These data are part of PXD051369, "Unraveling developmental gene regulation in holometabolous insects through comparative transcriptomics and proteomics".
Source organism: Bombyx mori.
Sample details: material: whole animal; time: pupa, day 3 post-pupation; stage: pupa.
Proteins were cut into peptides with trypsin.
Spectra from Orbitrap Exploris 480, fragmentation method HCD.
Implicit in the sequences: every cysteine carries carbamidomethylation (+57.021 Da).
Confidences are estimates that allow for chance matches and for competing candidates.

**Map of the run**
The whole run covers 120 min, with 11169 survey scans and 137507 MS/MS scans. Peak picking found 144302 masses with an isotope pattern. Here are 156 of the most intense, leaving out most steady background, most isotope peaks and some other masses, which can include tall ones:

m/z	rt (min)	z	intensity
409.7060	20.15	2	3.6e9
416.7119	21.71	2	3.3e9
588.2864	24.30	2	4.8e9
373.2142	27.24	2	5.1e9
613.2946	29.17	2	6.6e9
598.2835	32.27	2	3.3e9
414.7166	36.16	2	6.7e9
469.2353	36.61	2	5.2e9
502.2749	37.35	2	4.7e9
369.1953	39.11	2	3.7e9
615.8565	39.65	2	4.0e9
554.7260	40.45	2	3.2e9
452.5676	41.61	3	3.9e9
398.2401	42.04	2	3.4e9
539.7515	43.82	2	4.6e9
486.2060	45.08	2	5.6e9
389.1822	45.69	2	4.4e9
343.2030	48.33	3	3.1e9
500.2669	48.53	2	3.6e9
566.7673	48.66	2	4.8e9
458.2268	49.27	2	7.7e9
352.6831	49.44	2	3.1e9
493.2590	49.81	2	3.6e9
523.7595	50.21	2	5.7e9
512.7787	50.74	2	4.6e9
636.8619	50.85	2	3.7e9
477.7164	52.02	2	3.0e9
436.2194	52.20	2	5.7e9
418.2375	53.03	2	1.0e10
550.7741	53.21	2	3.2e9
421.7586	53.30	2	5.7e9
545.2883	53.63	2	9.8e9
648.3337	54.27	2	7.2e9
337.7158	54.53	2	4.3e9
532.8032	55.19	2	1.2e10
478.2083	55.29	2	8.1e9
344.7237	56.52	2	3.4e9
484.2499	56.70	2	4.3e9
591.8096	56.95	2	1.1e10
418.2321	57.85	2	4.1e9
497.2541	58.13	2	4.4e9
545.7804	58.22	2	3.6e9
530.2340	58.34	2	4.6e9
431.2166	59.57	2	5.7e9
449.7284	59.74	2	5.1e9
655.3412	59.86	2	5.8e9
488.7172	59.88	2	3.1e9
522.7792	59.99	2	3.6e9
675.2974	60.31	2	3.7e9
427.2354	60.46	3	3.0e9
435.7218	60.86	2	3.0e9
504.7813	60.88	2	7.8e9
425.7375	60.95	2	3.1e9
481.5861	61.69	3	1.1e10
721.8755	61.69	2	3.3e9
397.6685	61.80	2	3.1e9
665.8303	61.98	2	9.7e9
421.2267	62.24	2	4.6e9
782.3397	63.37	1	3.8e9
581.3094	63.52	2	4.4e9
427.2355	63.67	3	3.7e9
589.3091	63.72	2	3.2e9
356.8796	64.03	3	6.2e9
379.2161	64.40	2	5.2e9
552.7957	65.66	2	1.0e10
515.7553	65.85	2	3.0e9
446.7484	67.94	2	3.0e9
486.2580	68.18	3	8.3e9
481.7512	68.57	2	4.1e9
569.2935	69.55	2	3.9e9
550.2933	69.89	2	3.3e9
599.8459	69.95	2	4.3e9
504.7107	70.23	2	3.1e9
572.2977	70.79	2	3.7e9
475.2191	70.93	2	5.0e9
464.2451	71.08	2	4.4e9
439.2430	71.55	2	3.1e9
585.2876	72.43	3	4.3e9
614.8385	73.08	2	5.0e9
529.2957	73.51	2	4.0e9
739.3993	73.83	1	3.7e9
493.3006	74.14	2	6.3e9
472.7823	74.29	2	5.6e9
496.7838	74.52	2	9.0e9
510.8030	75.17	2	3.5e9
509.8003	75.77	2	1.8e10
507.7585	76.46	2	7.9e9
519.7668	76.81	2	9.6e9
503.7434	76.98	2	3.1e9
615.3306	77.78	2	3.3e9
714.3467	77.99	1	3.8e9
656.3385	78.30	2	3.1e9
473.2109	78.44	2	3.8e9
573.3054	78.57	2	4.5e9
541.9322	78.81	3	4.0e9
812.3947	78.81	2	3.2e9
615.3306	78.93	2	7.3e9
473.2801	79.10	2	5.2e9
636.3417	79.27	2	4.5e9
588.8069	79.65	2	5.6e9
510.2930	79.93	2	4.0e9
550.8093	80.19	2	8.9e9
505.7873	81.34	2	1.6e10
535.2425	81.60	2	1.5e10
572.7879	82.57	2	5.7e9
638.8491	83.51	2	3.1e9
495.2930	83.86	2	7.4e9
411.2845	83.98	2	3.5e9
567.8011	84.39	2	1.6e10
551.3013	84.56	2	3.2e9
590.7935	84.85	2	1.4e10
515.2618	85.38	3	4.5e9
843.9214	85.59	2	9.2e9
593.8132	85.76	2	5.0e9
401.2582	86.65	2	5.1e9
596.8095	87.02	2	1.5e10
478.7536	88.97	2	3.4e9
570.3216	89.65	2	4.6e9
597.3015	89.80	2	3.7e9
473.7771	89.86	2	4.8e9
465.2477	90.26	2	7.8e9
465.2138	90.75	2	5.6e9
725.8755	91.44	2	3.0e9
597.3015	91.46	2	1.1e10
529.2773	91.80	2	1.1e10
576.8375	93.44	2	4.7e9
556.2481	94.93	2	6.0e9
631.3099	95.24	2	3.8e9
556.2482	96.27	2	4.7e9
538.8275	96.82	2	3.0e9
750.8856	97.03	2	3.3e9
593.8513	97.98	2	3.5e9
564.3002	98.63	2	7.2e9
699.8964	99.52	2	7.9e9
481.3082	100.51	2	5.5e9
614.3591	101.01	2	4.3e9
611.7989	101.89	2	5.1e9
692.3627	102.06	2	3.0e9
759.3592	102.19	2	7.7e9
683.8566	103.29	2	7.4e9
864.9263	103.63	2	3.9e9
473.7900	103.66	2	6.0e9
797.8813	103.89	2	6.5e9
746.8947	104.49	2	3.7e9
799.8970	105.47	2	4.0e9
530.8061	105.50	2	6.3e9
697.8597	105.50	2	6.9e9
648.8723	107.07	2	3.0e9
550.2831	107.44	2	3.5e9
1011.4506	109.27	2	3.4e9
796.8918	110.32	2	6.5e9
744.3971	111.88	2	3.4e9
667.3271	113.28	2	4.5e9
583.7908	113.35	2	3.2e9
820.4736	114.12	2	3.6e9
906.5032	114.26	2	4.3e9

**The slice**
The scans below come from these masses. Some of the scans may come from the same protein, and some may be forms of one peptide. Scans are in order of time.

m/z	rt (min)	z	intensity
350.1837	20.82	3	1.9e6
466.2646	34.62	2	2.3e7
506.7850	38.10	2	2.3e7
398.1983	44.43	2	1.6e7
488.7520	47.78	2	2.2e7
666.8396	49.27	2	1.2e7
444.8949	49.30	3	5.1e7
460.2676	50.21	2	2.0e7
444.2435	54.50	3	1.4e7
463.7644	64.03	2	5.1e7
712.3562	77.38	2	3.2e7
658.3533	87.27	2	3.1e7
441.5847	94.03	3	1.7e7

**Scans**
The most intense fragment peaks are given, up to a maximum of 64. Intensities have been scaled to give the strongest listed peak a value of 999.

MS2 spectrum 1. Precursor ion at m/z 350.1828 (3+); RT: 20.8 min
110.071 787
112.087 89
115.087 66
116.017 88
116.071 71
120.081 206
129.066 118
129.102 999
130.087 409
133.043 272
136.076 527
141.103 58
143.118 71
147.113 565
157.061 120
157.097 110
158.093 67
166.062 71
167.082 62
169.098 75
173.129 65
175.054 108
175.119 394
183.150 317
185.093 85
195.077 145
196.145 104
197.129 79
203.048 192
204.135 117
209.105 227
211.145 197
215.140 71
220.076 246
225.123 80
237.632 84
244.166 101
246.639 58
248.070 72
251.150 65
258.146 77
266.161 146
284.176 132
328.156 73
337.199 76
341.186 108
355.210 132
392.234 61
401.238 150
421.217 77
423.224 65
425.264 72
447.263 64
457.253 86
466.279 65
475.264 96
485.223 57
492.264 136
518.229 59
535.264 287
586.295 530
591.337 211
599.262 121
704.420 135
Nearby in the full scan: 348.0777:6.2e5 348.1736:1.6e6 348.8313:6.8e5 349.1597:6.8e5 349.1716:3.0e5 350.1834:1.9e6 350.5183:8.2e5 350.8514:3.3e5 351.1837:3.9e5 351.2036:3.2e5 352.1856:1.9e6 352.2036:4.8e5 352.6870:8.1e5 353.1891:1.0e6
Possible sequences:
1. CSPLVHAHK: confident, 99%
Fragment ions:
| m/z | ion |
|---|---|
| 147.113 | y1 |
| 284.176 | y2 |
| 355.210 | y3 |
| 492.264 | y4 |
| 246.639 | y4^2 |
| 591.337 | y5 |
| 704.420 | y6 |
| 401.238 | y7^2 |
| 248.070 | b2 |
| 129.102 | y1-18 |
| 130.087 | y1-17 |
| 266.161 | y2-18 |
| 337.199 | y3-18 |
| 133.043 | a1 |
| 220.076 | a2 |
| 110.071 | immonium H |

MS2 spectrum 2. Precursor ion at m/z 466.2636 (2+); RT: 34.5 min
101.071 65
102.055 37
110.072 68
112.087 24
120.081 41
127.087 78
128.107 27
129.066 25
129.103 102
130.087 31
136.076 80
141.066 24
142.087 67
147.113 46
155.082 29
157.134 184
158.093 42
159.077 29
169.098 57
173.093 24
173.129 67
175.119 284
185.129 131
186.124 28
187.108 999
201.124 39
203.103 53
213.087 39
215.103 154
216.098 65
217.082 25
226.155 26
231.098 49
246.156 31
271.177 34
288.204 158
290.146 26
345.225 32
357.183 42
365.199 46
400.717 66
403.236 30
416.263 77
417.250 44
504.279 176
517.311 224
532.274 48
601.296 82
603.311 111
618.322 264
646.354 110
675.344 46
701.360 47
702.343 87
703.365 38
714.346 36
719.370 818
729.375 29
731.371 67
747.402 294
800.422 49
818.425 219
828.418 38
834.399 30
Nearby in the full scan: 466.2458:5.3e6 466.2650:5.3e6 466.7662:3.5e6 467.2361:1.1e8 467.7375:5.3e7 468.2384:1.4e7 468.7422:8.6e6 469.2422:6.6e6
Possible sequences:
1. LATETAVAR: confident, 99%
Fragment ions:
| m/z | ion |
|---|---|
| 175.119 | y1 |
| 246.156 | y2 |
| 345.225 | y3 |
| 416.263 | y4 |
| 517.311 | y5 |
| 646.354 | y6 |
| 747.402 | y7 |
| 185.129 | b2 |
| 158.093 | y1-17 |
| 365.199 | y7-18^2 |
| 800.422 | y8-18 |
| 400.717 | y8-18^2 |
| 157.134 | a2 |
| 102.055 | immonium E |
| 112.087 | immonium R-17 |

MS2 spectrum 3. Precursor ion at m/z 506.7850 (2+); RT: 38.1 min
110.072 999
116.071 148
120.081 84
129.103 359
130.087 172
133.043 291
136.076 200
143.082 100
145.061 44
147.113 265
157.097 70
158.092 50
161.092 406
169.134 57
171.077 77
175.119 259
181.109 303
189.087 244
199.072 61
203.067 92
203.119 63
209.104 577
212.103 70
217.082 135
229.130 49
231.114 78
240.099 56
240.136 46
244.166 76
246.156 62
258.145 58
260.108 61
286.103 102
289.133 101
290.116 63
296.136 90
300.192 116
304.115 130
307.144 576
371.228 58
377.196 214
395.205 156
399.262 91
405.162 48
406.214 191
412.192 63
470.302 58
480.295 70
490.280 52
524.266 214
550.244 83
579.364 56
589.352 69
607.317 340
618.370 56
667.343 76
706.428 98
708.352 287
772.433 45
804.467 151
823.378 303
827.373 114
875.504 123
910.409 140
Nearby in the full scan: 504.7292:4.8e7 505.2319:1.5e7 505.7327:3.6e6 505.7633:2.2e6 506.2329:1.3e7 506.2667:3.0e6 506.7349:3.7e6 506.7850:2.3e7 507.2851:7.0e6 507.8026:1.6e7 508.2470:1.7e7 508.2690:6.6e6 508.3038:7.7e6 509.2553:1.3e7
Possible sequences:
1. HASVIVVCK: confident, 99%
Fragment ions:
| m/z | ion |
|---|---|
| 147.113 | y1 |
| 307.144 | y2 |
| 406.214 | y3 |
| 618.370 | y5 |
| 804.467 | y7 |
| 875.504 | y8 |
| 209.104 | b2 |
| 296.136 | b3 |
| 395.205 | b4 |
| 706.428 | b7 |
| 129.103 | y1-18 |
| 130.087 | y1-17 |
| 289.133 | y2-18 |
| 290.116 | y2-17 |
| 377.196 | b4-18 |
| 490.280 | b5-18 |
| 589.352 | b6-18 |
| 181.109 | a2 |
| 240.136 | int(ASV-18) |
| 258.145 | int(ASV) |
| 260.108 | int(VC) |
| 300.192 | int(SVI) |
| 371.228 | int(ASVI) |
| 399.262 | int(SVIV) |
| 110.072 | immonium H |
| 133.043 | immonium C(cam) |

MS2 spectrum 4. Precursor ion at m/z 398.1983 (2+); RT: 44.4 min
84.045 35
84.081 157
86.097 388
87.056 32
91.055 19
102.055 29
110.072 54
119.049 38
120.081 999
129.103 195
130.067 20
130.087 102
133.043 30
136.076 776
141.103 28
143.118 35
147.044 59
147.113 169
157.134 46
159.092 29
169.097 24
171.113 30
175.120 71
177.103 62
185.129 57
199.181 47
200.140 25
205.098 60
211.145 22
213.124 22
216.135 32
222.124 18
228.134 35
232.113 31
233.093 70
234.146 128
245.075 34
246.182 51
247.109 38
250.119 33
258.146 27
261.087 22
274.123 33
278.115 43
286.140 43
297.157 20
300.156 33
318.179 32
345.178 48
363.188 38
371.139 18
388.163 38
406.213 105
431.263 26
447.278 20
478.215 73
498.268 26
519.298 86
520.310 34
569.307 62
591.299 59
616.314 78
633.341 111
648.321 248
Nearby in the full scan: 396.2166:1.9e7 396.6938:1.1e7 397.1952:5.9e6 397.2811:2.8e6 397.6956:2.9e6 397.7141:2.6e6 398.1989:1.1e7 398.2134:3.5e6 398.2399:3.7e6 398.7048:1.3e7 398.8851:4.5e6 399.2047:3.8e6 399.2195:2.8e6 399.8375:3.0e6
Possible sequences:
1. FGLDESK: confident, 99%
Fragment ions:
| m/z | ion |
|---|---|
| 147.113 | y1 |
| 234.146 | y2 |
| 363.188 | y3 |
| 478.215 | y4 |
| 591.299 | y5 |
| 648.321 | y6 |
| 205.098 | b2 |
| 318.179 | b3 |
| 129.103 | y1-18 |
| 130.087 | y1-17 |
| 216.135 | y2-18 |
| 345.178 | y3-18 |
| 177.103 | a2 |
| 143.118 | int(GL-28) |
| 171.113 | int(GL) |
| 245.075 | int(DE) |
| 286.140 | int(GLD) |
| 84.045 | immonium E-18 |
| 84.081 | immonium K-17 |
| 86.097 | immonium L/I |
| 102.055 | immonium E |
| 120.081 | immonium F |

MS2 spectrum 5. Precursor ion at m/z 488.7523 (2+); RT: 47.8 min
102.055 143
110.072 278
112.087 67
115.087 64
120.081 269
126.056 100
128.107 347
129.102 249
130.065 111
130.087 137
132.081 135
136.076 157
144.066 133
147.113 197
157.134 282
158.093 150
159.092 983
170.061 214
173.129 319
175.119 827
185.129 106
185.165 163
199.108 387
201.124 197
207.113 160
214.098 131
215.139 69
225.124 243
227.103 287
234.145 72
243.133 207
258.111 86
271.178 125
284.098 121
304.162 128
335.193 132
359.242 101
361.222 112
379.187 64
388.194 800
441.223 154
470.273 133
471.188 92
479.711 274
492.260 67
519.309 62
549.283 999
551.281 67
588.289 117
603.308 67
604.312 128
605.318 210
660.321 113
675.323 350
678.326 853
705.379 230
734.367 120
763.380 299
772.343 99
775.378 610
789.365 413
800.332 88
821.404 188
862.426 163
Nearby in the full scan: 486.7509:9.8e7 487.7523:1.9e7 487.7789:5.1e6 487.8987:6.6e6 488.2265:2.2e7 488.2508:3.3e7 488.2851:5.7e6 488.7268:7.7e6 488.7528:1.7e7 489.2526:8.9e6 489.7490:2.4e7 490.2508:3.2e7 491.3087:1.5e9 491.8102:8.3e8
Possible sequences:
1. LSPEGMSVR as its M+1 isotope: confident, 99%
Fragment ions:
| m/z | ion |
|---|---|
| 175.119 | y1 |
| 361.222 | y3 |
| 492.260 | y4 |
| 549.283 | y5 |
| 678.326 | y6 |
| 775.378 | y7 |
| 388.194 | y7^2 |
| 201.124 | b2 |
| 158.093 | y1-17 |
| 660.321 | y6-18 |
| 379.187 | y7-18^2 |
| 173.129 | a2 |
| 102.055 | immonium E |
| 112.087 | immonium R-17 |

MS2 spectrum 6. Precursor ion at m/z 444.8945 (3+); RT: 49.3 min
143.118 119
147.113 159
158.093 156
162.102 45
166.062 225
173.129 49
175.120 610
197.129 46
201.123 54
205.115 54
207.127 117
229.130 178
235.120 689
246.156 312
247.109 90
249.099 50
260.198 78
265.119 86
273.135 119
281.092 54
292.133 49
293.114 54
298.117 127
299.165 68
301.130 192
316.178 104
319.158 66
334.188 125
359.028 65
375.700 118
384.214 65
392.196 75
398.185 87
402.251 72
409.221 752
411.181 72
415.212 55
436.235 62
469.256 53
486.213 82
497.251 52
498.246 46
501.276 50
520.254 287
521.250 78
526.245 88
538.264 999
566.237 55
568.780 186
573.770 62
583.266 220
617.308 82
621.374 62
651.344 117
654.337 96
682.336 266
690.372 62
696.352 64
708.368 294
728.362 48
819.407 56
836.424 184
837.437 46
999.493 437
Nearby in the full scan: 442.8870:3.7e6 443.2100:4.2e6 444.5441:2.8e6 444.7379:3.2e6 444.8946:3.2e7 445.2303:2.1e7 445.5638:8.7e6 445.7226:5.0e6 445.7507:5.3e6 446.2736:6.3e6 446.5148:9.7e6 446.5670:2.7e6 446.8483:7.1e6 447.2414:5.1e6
Possible sequences:
1. VPHYQGLEYAR: confident, 99%
Fragment ions:
| m/z | ion |
|---|---|
| 175.120 | y1 |
| 246.156 | y2 |
| 409.221 | y3 |
| 205.115 | y3^2 |
| 538.264 | y4 |
| 651.344 | y5 |
| 708.368 | y6 |
| 836.424 | y7 |
| 999.493 | y8 |
| 568.780 | y9^2 |
| 617.308 | y10^2 |
| 197.129 | b2 |
| 334.188 | b3 |
| 497.251 | b4 |
| 682.336 | b6 |
| 158.093 | y1-17 |
| 229.130 | y2-17 |
| 392.196 | y3-17 |
| 520.254 | y4-18 |
| 819.407 | y7-17 |
| 316.178 | b3-18 |
| 469.256 | a4 |
| 654.337 | a6 |
| 207.127 | int(PH-28) |
| 235.120 | int(PH) |
| 265.119 | int(EY-28) |
| 273.135 | int(HY-28) |
| 293.114 | int(EY) |
| 301.130 | int(HY) |
| 398.185 | int(PHY) |
| 486.213 | int(HYQG) |
| 526.245 | int(PHYQ) |
| 583.266 | int(PHYQG) |
| 696.352 | int(PHYQGL) |

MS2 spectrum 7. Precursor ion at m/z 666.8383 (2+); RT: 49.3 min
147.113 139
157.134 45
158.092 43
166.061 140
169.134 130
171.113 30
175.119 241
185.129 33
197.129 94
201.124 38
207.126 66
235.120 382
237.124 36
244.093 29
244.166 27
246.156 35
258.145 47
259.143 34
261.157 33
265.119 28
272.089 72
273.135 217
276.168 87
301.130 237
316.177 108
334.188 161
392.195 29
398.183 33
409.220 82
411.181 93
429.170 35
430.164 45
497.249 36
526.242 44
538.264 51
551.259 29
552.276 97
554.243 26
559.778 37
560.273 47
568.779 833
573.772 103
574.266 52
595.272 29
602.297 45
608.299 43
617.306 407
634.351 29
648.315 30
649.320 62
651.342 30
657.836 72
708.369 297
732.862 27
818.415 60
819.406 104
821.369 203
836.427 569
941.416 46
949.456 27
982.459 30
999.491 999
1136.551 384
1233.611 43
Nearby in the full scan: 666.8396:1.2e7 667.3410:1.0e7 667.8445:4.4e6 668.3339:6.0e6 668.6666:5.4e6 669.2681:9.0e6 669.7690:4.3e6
Same neutral mass as scan 6, in a different charge state and at about the same time. Shared peaks include scan 6's y3, y4, y5, y6, y7, y8, y9^2 and y10^2.
Possible sequences:
1. VPHYQGLEYAR: confident, 99%
Fragment ions:
| m/z | ion |
|---|---|
| 175.119 | y1 |
| 246.156 | y2 |
| 409.220 | y3 |
| 538.264 | y4 |
| 651.342 | y5 |
| 708.369 | y6 |
| 836.427 | y7 |
| 999.491 | y8 |
| 1136.551 | y9 |
| 568.779 | y9^2 |
| 1233.611 | y10 |
| 617.306 | y10^2 |
| 197.129 | b2 |
| 334.188 | b3 |
| 497.249 | b4 |
| 158.092 | y1-17 |
| 392.195 | y3-17 |
| 818.415 | y7-18 |
| 819.406 | y7-17 |
| 982.459 | y8-17 |
| 559.778 | y9-18^2 |
| 608.299 | y10-18^2 |
| 316.177 | b3-18 |
| 169.134 | a2 |
| 657.836 | p-18^2 |
| 171.113 | int(GL) |
| 207.126 | int(PH-28) |
| 235.120 | int(PH) |
| 273.135 | int(HY-28) |
| 301.130 | int(HY) |
| 398.183 | int(PHY) |
| 526.242 | int(PHYQ) |

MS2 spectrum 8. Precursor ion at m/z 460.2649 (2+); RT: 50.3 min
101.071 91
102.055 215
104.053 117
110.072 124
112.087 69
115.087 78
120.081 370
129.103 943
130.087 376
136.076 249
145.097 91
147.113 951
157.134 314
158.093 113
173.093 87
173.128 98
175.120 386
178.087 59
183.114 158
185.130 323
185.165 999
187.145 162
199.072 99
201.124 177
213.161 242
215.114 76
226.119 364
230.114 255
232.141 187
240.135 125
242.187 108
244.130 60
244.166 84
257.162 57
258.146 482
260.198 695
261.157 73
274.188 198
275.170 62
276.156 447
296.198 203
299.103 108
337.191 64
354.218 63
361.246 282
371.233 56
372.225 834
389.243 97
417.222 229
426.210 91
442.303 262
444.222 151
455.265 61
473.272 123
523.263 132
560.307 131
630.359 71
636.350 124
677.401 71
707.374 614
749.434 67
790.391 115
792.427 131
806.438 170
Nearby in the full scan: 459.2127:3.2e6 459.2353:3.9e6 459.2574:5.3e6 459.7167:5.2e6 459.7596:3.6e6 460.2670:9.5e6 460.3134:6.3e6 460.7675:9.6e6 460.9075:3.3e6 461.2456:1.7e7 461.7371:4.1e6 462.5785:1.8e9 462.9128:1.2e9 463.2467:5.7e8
Possible sequences:
1. IVFSTPQK: confident, 99%
Fragment ions:
| m/z | ion |
|---|---|
| 147.113 | y1 |
| 275.170 | y2 |
| 372.225 | y3 |
| 473.272 | y4 |
| 560.307 | y5 |
| 707.374 | y6 |
| 806.438 | y7 |
| 213.161 | b2 |
| 129.103 | y1-18 |
| 130.087 | y1-17 |
| 257.162 | y2-18 |
| 258.146 | y2-17 |
| 455.265 | y4-18 |
| 185.165 | a2 |
| 101.071 | immonium Q |
| 120.081 | immonium F |

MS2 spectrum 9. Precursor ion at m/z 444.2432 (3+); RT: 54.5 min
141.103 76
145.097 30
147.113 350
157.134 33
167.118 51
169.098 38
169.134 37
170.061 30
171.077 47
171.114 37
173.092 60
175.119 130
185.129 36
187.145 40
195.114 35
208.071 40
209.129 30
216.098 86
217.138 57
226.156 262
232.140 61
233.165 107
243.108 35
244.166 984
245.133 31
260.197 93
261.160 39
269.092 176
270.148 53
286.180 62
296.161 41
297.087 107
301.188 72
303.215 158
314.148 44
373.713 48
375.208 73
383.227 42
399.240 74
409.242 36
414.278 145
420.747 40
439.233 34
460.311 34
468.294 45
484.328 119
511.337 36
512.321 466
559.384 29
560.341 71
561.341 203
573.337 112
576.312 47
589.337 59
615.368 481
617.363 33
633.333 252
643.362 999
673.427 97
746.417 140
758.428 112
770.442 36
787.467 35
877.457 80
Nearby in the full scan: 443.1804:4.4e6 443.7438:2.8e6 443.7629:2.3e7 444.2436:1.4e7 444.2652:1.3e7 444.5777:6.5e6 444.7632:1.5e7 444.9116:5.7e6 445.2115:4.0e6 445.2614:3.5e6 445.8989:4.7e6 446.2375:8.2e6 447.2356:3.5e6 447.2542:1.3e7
Possible sequences:
1. APTALMLGSADKR: fairly confident, 90%
Fragment ions:
| m/z | ion |
|---|---|
| 175.119 | y1 |
| 303.215 | y2 |
| 576.312 | y5 |
| 633.333 | y6 |
| 746.417 | y7 |
| 373.713 | y7^2 |
| 877.457 | y8 |
| 439.233 | y8^2 |
| 169.098 | b2 |
| 270.148 | b3 |
| 141.103 | a2 |

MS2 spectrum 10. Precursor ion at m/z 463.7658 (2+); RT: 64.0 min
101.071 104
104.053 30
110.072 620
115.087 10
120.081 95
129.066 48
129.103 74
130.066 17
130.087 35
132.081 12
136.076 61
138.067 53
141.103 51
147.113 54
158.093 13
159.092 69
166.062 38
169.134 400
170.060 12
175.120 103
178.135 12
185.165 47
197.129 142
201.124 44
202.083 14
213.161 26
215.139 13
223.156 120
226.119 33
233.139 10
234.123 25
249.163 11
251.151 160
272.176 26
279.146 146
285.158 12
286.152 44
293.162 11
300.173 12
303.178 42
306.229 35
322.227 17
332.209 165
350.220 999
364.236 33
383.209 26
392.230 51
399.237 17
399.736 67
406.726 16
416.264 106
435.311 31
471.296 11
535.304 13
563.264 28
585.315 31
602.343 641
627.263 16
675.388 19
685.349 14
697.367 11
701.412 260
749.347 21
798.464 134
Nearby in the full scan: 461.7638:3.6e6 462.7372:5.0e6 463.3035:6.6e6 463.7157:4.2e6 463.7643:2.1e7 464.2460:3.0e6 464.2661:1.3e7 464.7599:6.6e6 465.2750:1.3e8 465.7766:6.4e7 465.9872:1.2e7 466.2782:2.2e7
Possible sequences:
1. GAPVWLQR: confident, 99%
Fragment ions:
| m/z | ion |
|---|---|
| 175.120 | y1 |
| 303.178 | y2 |
| 416.264 | y3 |
| 602.343 | y4 |
| 701.412 | y5 |
| 798.464 | y6 |
| 399.736 | y6^2 |
| 129.066 | b2 |
| 226.119 | b3 |
| 158.093 | y1-17 |
| 286.152 | y2-17 |
| 399.237 | y3-17 |
| 585.315 | y4-17 |
| 293.162 | y4-17^2 |
| 101.071 | a2 |
| 383.209 | int(PVW) |
| 159.092 | immonium W |

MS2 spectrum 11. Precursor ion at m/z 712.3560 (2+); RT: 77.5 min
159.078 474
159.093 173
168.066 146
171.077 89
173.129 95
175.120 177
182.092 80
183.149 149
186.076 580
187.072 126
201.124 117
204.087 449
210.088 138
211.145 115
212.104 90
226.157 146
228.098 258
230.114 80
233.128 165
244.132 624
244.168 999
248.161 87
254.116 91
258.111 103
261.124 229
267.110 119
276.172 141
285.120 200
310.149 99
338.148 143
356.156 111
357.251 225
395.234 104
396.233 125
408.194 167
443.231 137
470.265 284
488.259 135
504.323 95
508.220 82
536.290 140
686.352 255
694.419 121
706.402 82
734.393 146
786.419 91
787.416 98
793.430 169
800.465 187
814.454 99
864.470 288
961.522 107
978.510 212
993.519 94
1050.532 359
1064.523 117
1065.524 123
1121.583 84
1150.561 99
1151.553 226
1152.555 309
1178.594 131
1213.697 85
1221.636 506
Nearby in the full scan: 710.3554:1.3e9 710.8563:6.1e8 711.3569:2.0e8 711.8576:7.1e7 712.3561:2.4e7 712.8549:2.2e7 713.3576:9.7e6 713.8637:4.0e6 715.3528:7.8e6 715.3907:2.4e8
Possible sequences:
1. GSTGAGEASMAFLPK: fairly confident, 90%
Fragment ions:
| m/z | ion |
|---|---|
| 244.168 | y2 |
| 357.251 | y3 |
| 504.323 | y4 |
| 706.402 | y6 |
| 793.430 | y7 |
| 864.470 | y8 |
| 993.519 | y9 |
| 1050.532 | y10 |
| 1121.583 | y11 |
| 1178.594 | y12 |
| 226.157 | y2-18 |
| 488.259 | y9-18^2 |
| 228.098 | b3-18 |
| 285.120 | b4-18 |
| 356.156 | b5-18 |
| 212.104 | int(TGA-18) |
| 230.114 | int(TGA) |
| 258.111 | int(AGE) |

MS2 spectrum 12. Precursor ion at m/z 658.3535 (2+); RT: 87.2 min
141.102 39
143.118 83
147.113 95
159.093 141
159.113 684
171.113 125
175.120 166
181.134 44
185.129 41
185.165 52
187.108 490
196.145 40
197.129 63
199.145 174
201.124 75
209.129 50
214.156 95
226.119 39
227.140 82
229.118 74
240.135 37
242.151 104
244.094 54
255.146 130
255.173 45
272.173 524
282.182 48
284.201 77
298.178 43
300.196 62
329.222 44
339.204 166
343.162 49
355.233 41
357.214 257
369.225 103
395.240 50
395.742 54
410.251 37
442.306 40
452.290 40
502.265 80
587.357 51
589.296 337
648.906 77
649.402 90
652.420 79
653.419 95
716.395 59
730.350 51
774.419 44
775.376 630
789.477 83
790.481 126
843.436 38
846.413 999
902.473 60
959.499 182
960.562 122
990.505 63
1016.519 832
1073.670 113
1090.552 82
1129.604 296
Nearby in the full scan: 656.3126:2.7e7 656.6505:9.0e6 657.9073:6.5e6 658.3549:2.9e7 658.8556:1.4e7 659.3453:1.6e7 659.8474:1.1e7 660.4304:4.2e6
Possible sequences:
1. SVIGIAWSTEPR: confident, 99%
Fragment ions:
| m/z | ion |
|---|---|
| 175.120 | y1 |
| 272.173 | y2 |
| 502.265 | y4 |
| 589.296 | y5 |
| 775.376 | y6 |
| 846.413 | y7 |
| 959.499 | y8 |
| 1016.519 | y9 |
| 1129.604 | y10 |
| 187.108 | b2 |
| 300.196 | b3 |
| 357.214 | b4 |
| 255.146 | y2-17 |
| 282.182 | b3-18 |
| 339.204 | b4-18 |
| 452.290 | b5-18 |
| 159.113 | a2 |
| 329.222 | a4 |
| 143.118 | int(IG-28) |
| 171.113 | int(IG) |
| 185.129 | int(IA) |
| 159.093 | immonium W |
Probably co-isolated: QLLGIHGLLPPR [z=2] - b2 242.151, b3 355.233, y3 369.225, y6 652.420, y7 789.477

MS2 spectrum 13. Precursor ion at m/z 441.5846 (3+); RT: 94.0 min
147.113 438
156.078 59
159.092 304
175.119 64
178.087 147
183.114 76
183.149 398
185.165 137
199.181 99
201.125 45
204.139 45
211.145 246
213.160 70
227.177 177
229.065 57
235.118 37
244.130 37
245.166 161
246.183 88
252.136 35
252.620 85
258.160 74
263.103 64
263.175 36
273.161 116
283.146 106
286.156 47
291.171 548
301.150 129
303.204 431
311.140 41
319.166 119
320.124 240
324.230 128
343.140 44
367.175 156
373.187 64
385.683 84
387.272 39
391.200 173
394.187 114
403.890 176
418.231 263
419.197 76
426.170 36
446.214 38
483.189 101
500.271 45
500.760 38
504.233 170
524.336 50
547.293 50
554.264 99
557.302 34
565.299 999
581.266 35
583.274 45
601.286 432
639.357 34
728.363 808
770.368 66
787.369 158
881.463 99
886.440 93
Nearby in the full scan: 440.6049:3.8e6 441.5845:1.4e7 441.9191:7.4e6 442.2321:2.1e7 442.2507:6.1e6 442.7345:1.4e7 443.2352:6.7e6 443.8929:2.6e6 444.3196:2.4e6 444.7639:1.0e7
Possible sequences:
1. LPLLVWPHGGPH: confident, 99%
Fragment ions:
| m/z | ion |
|---|---|
| 156.078 | y1 |
| 367.175 | y4 |
| 504.233 | y5 |
| 252.620 | y5^2 |
| 601.286 | y6 |
| 301.150 | y6^2 |
| 787.369 | y7 |
| 394.187 | y7^2 |
| 886.440 | y8 |
| 500.271 | y9^2 |
| 403.890 | y11^3 |
| 211.145 | b2 |
| 324.230 | b3 |
| 235.118 | y2-18 |
| 183.149 | a2 |
| 446.214 | int(PHGGP) |
| 159.092 | immonium W |

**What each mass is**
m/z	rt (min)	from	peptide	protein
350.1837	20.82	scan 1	CSPLVHAHK	APH
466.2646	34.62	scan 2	LATETAVAR	APH
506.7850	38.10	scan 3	HASVIVVCK	APH
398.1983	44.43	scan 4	FGLDESK	APH
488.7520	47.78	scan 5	LSPEGMSVR as its M+1 isotope	APH
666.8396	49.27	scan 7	VPHYQGLEYAR	APH
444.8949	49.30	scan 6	VPHYQGLEYAR	APH
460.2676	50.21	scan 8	IVFSTPQK	APH
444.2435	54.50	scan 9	APTALMLGSADKR	APH
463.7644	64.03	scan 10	GAPVWLQR	APH
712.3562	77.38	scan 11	GSTGAGEASMAFLPK	APH
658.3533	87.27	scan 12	SVIGIAWSTEPR	APH
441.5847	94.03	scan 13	LPLLVWPHGGPH	APH

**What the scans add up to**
- Scans 1, 2, 3, 4, 5, 6, 7, 8, 9, 10, 11, 12 and 13: 12 peptides of Prolyl endopeptidase (APH, A0A0X9PFK4). These scans cover residues 196-204, 233-244, 272-280, 288-295, 356-363, 479-490, 518-532, 544-559, 633-641 and 644-667 of its 710 residues.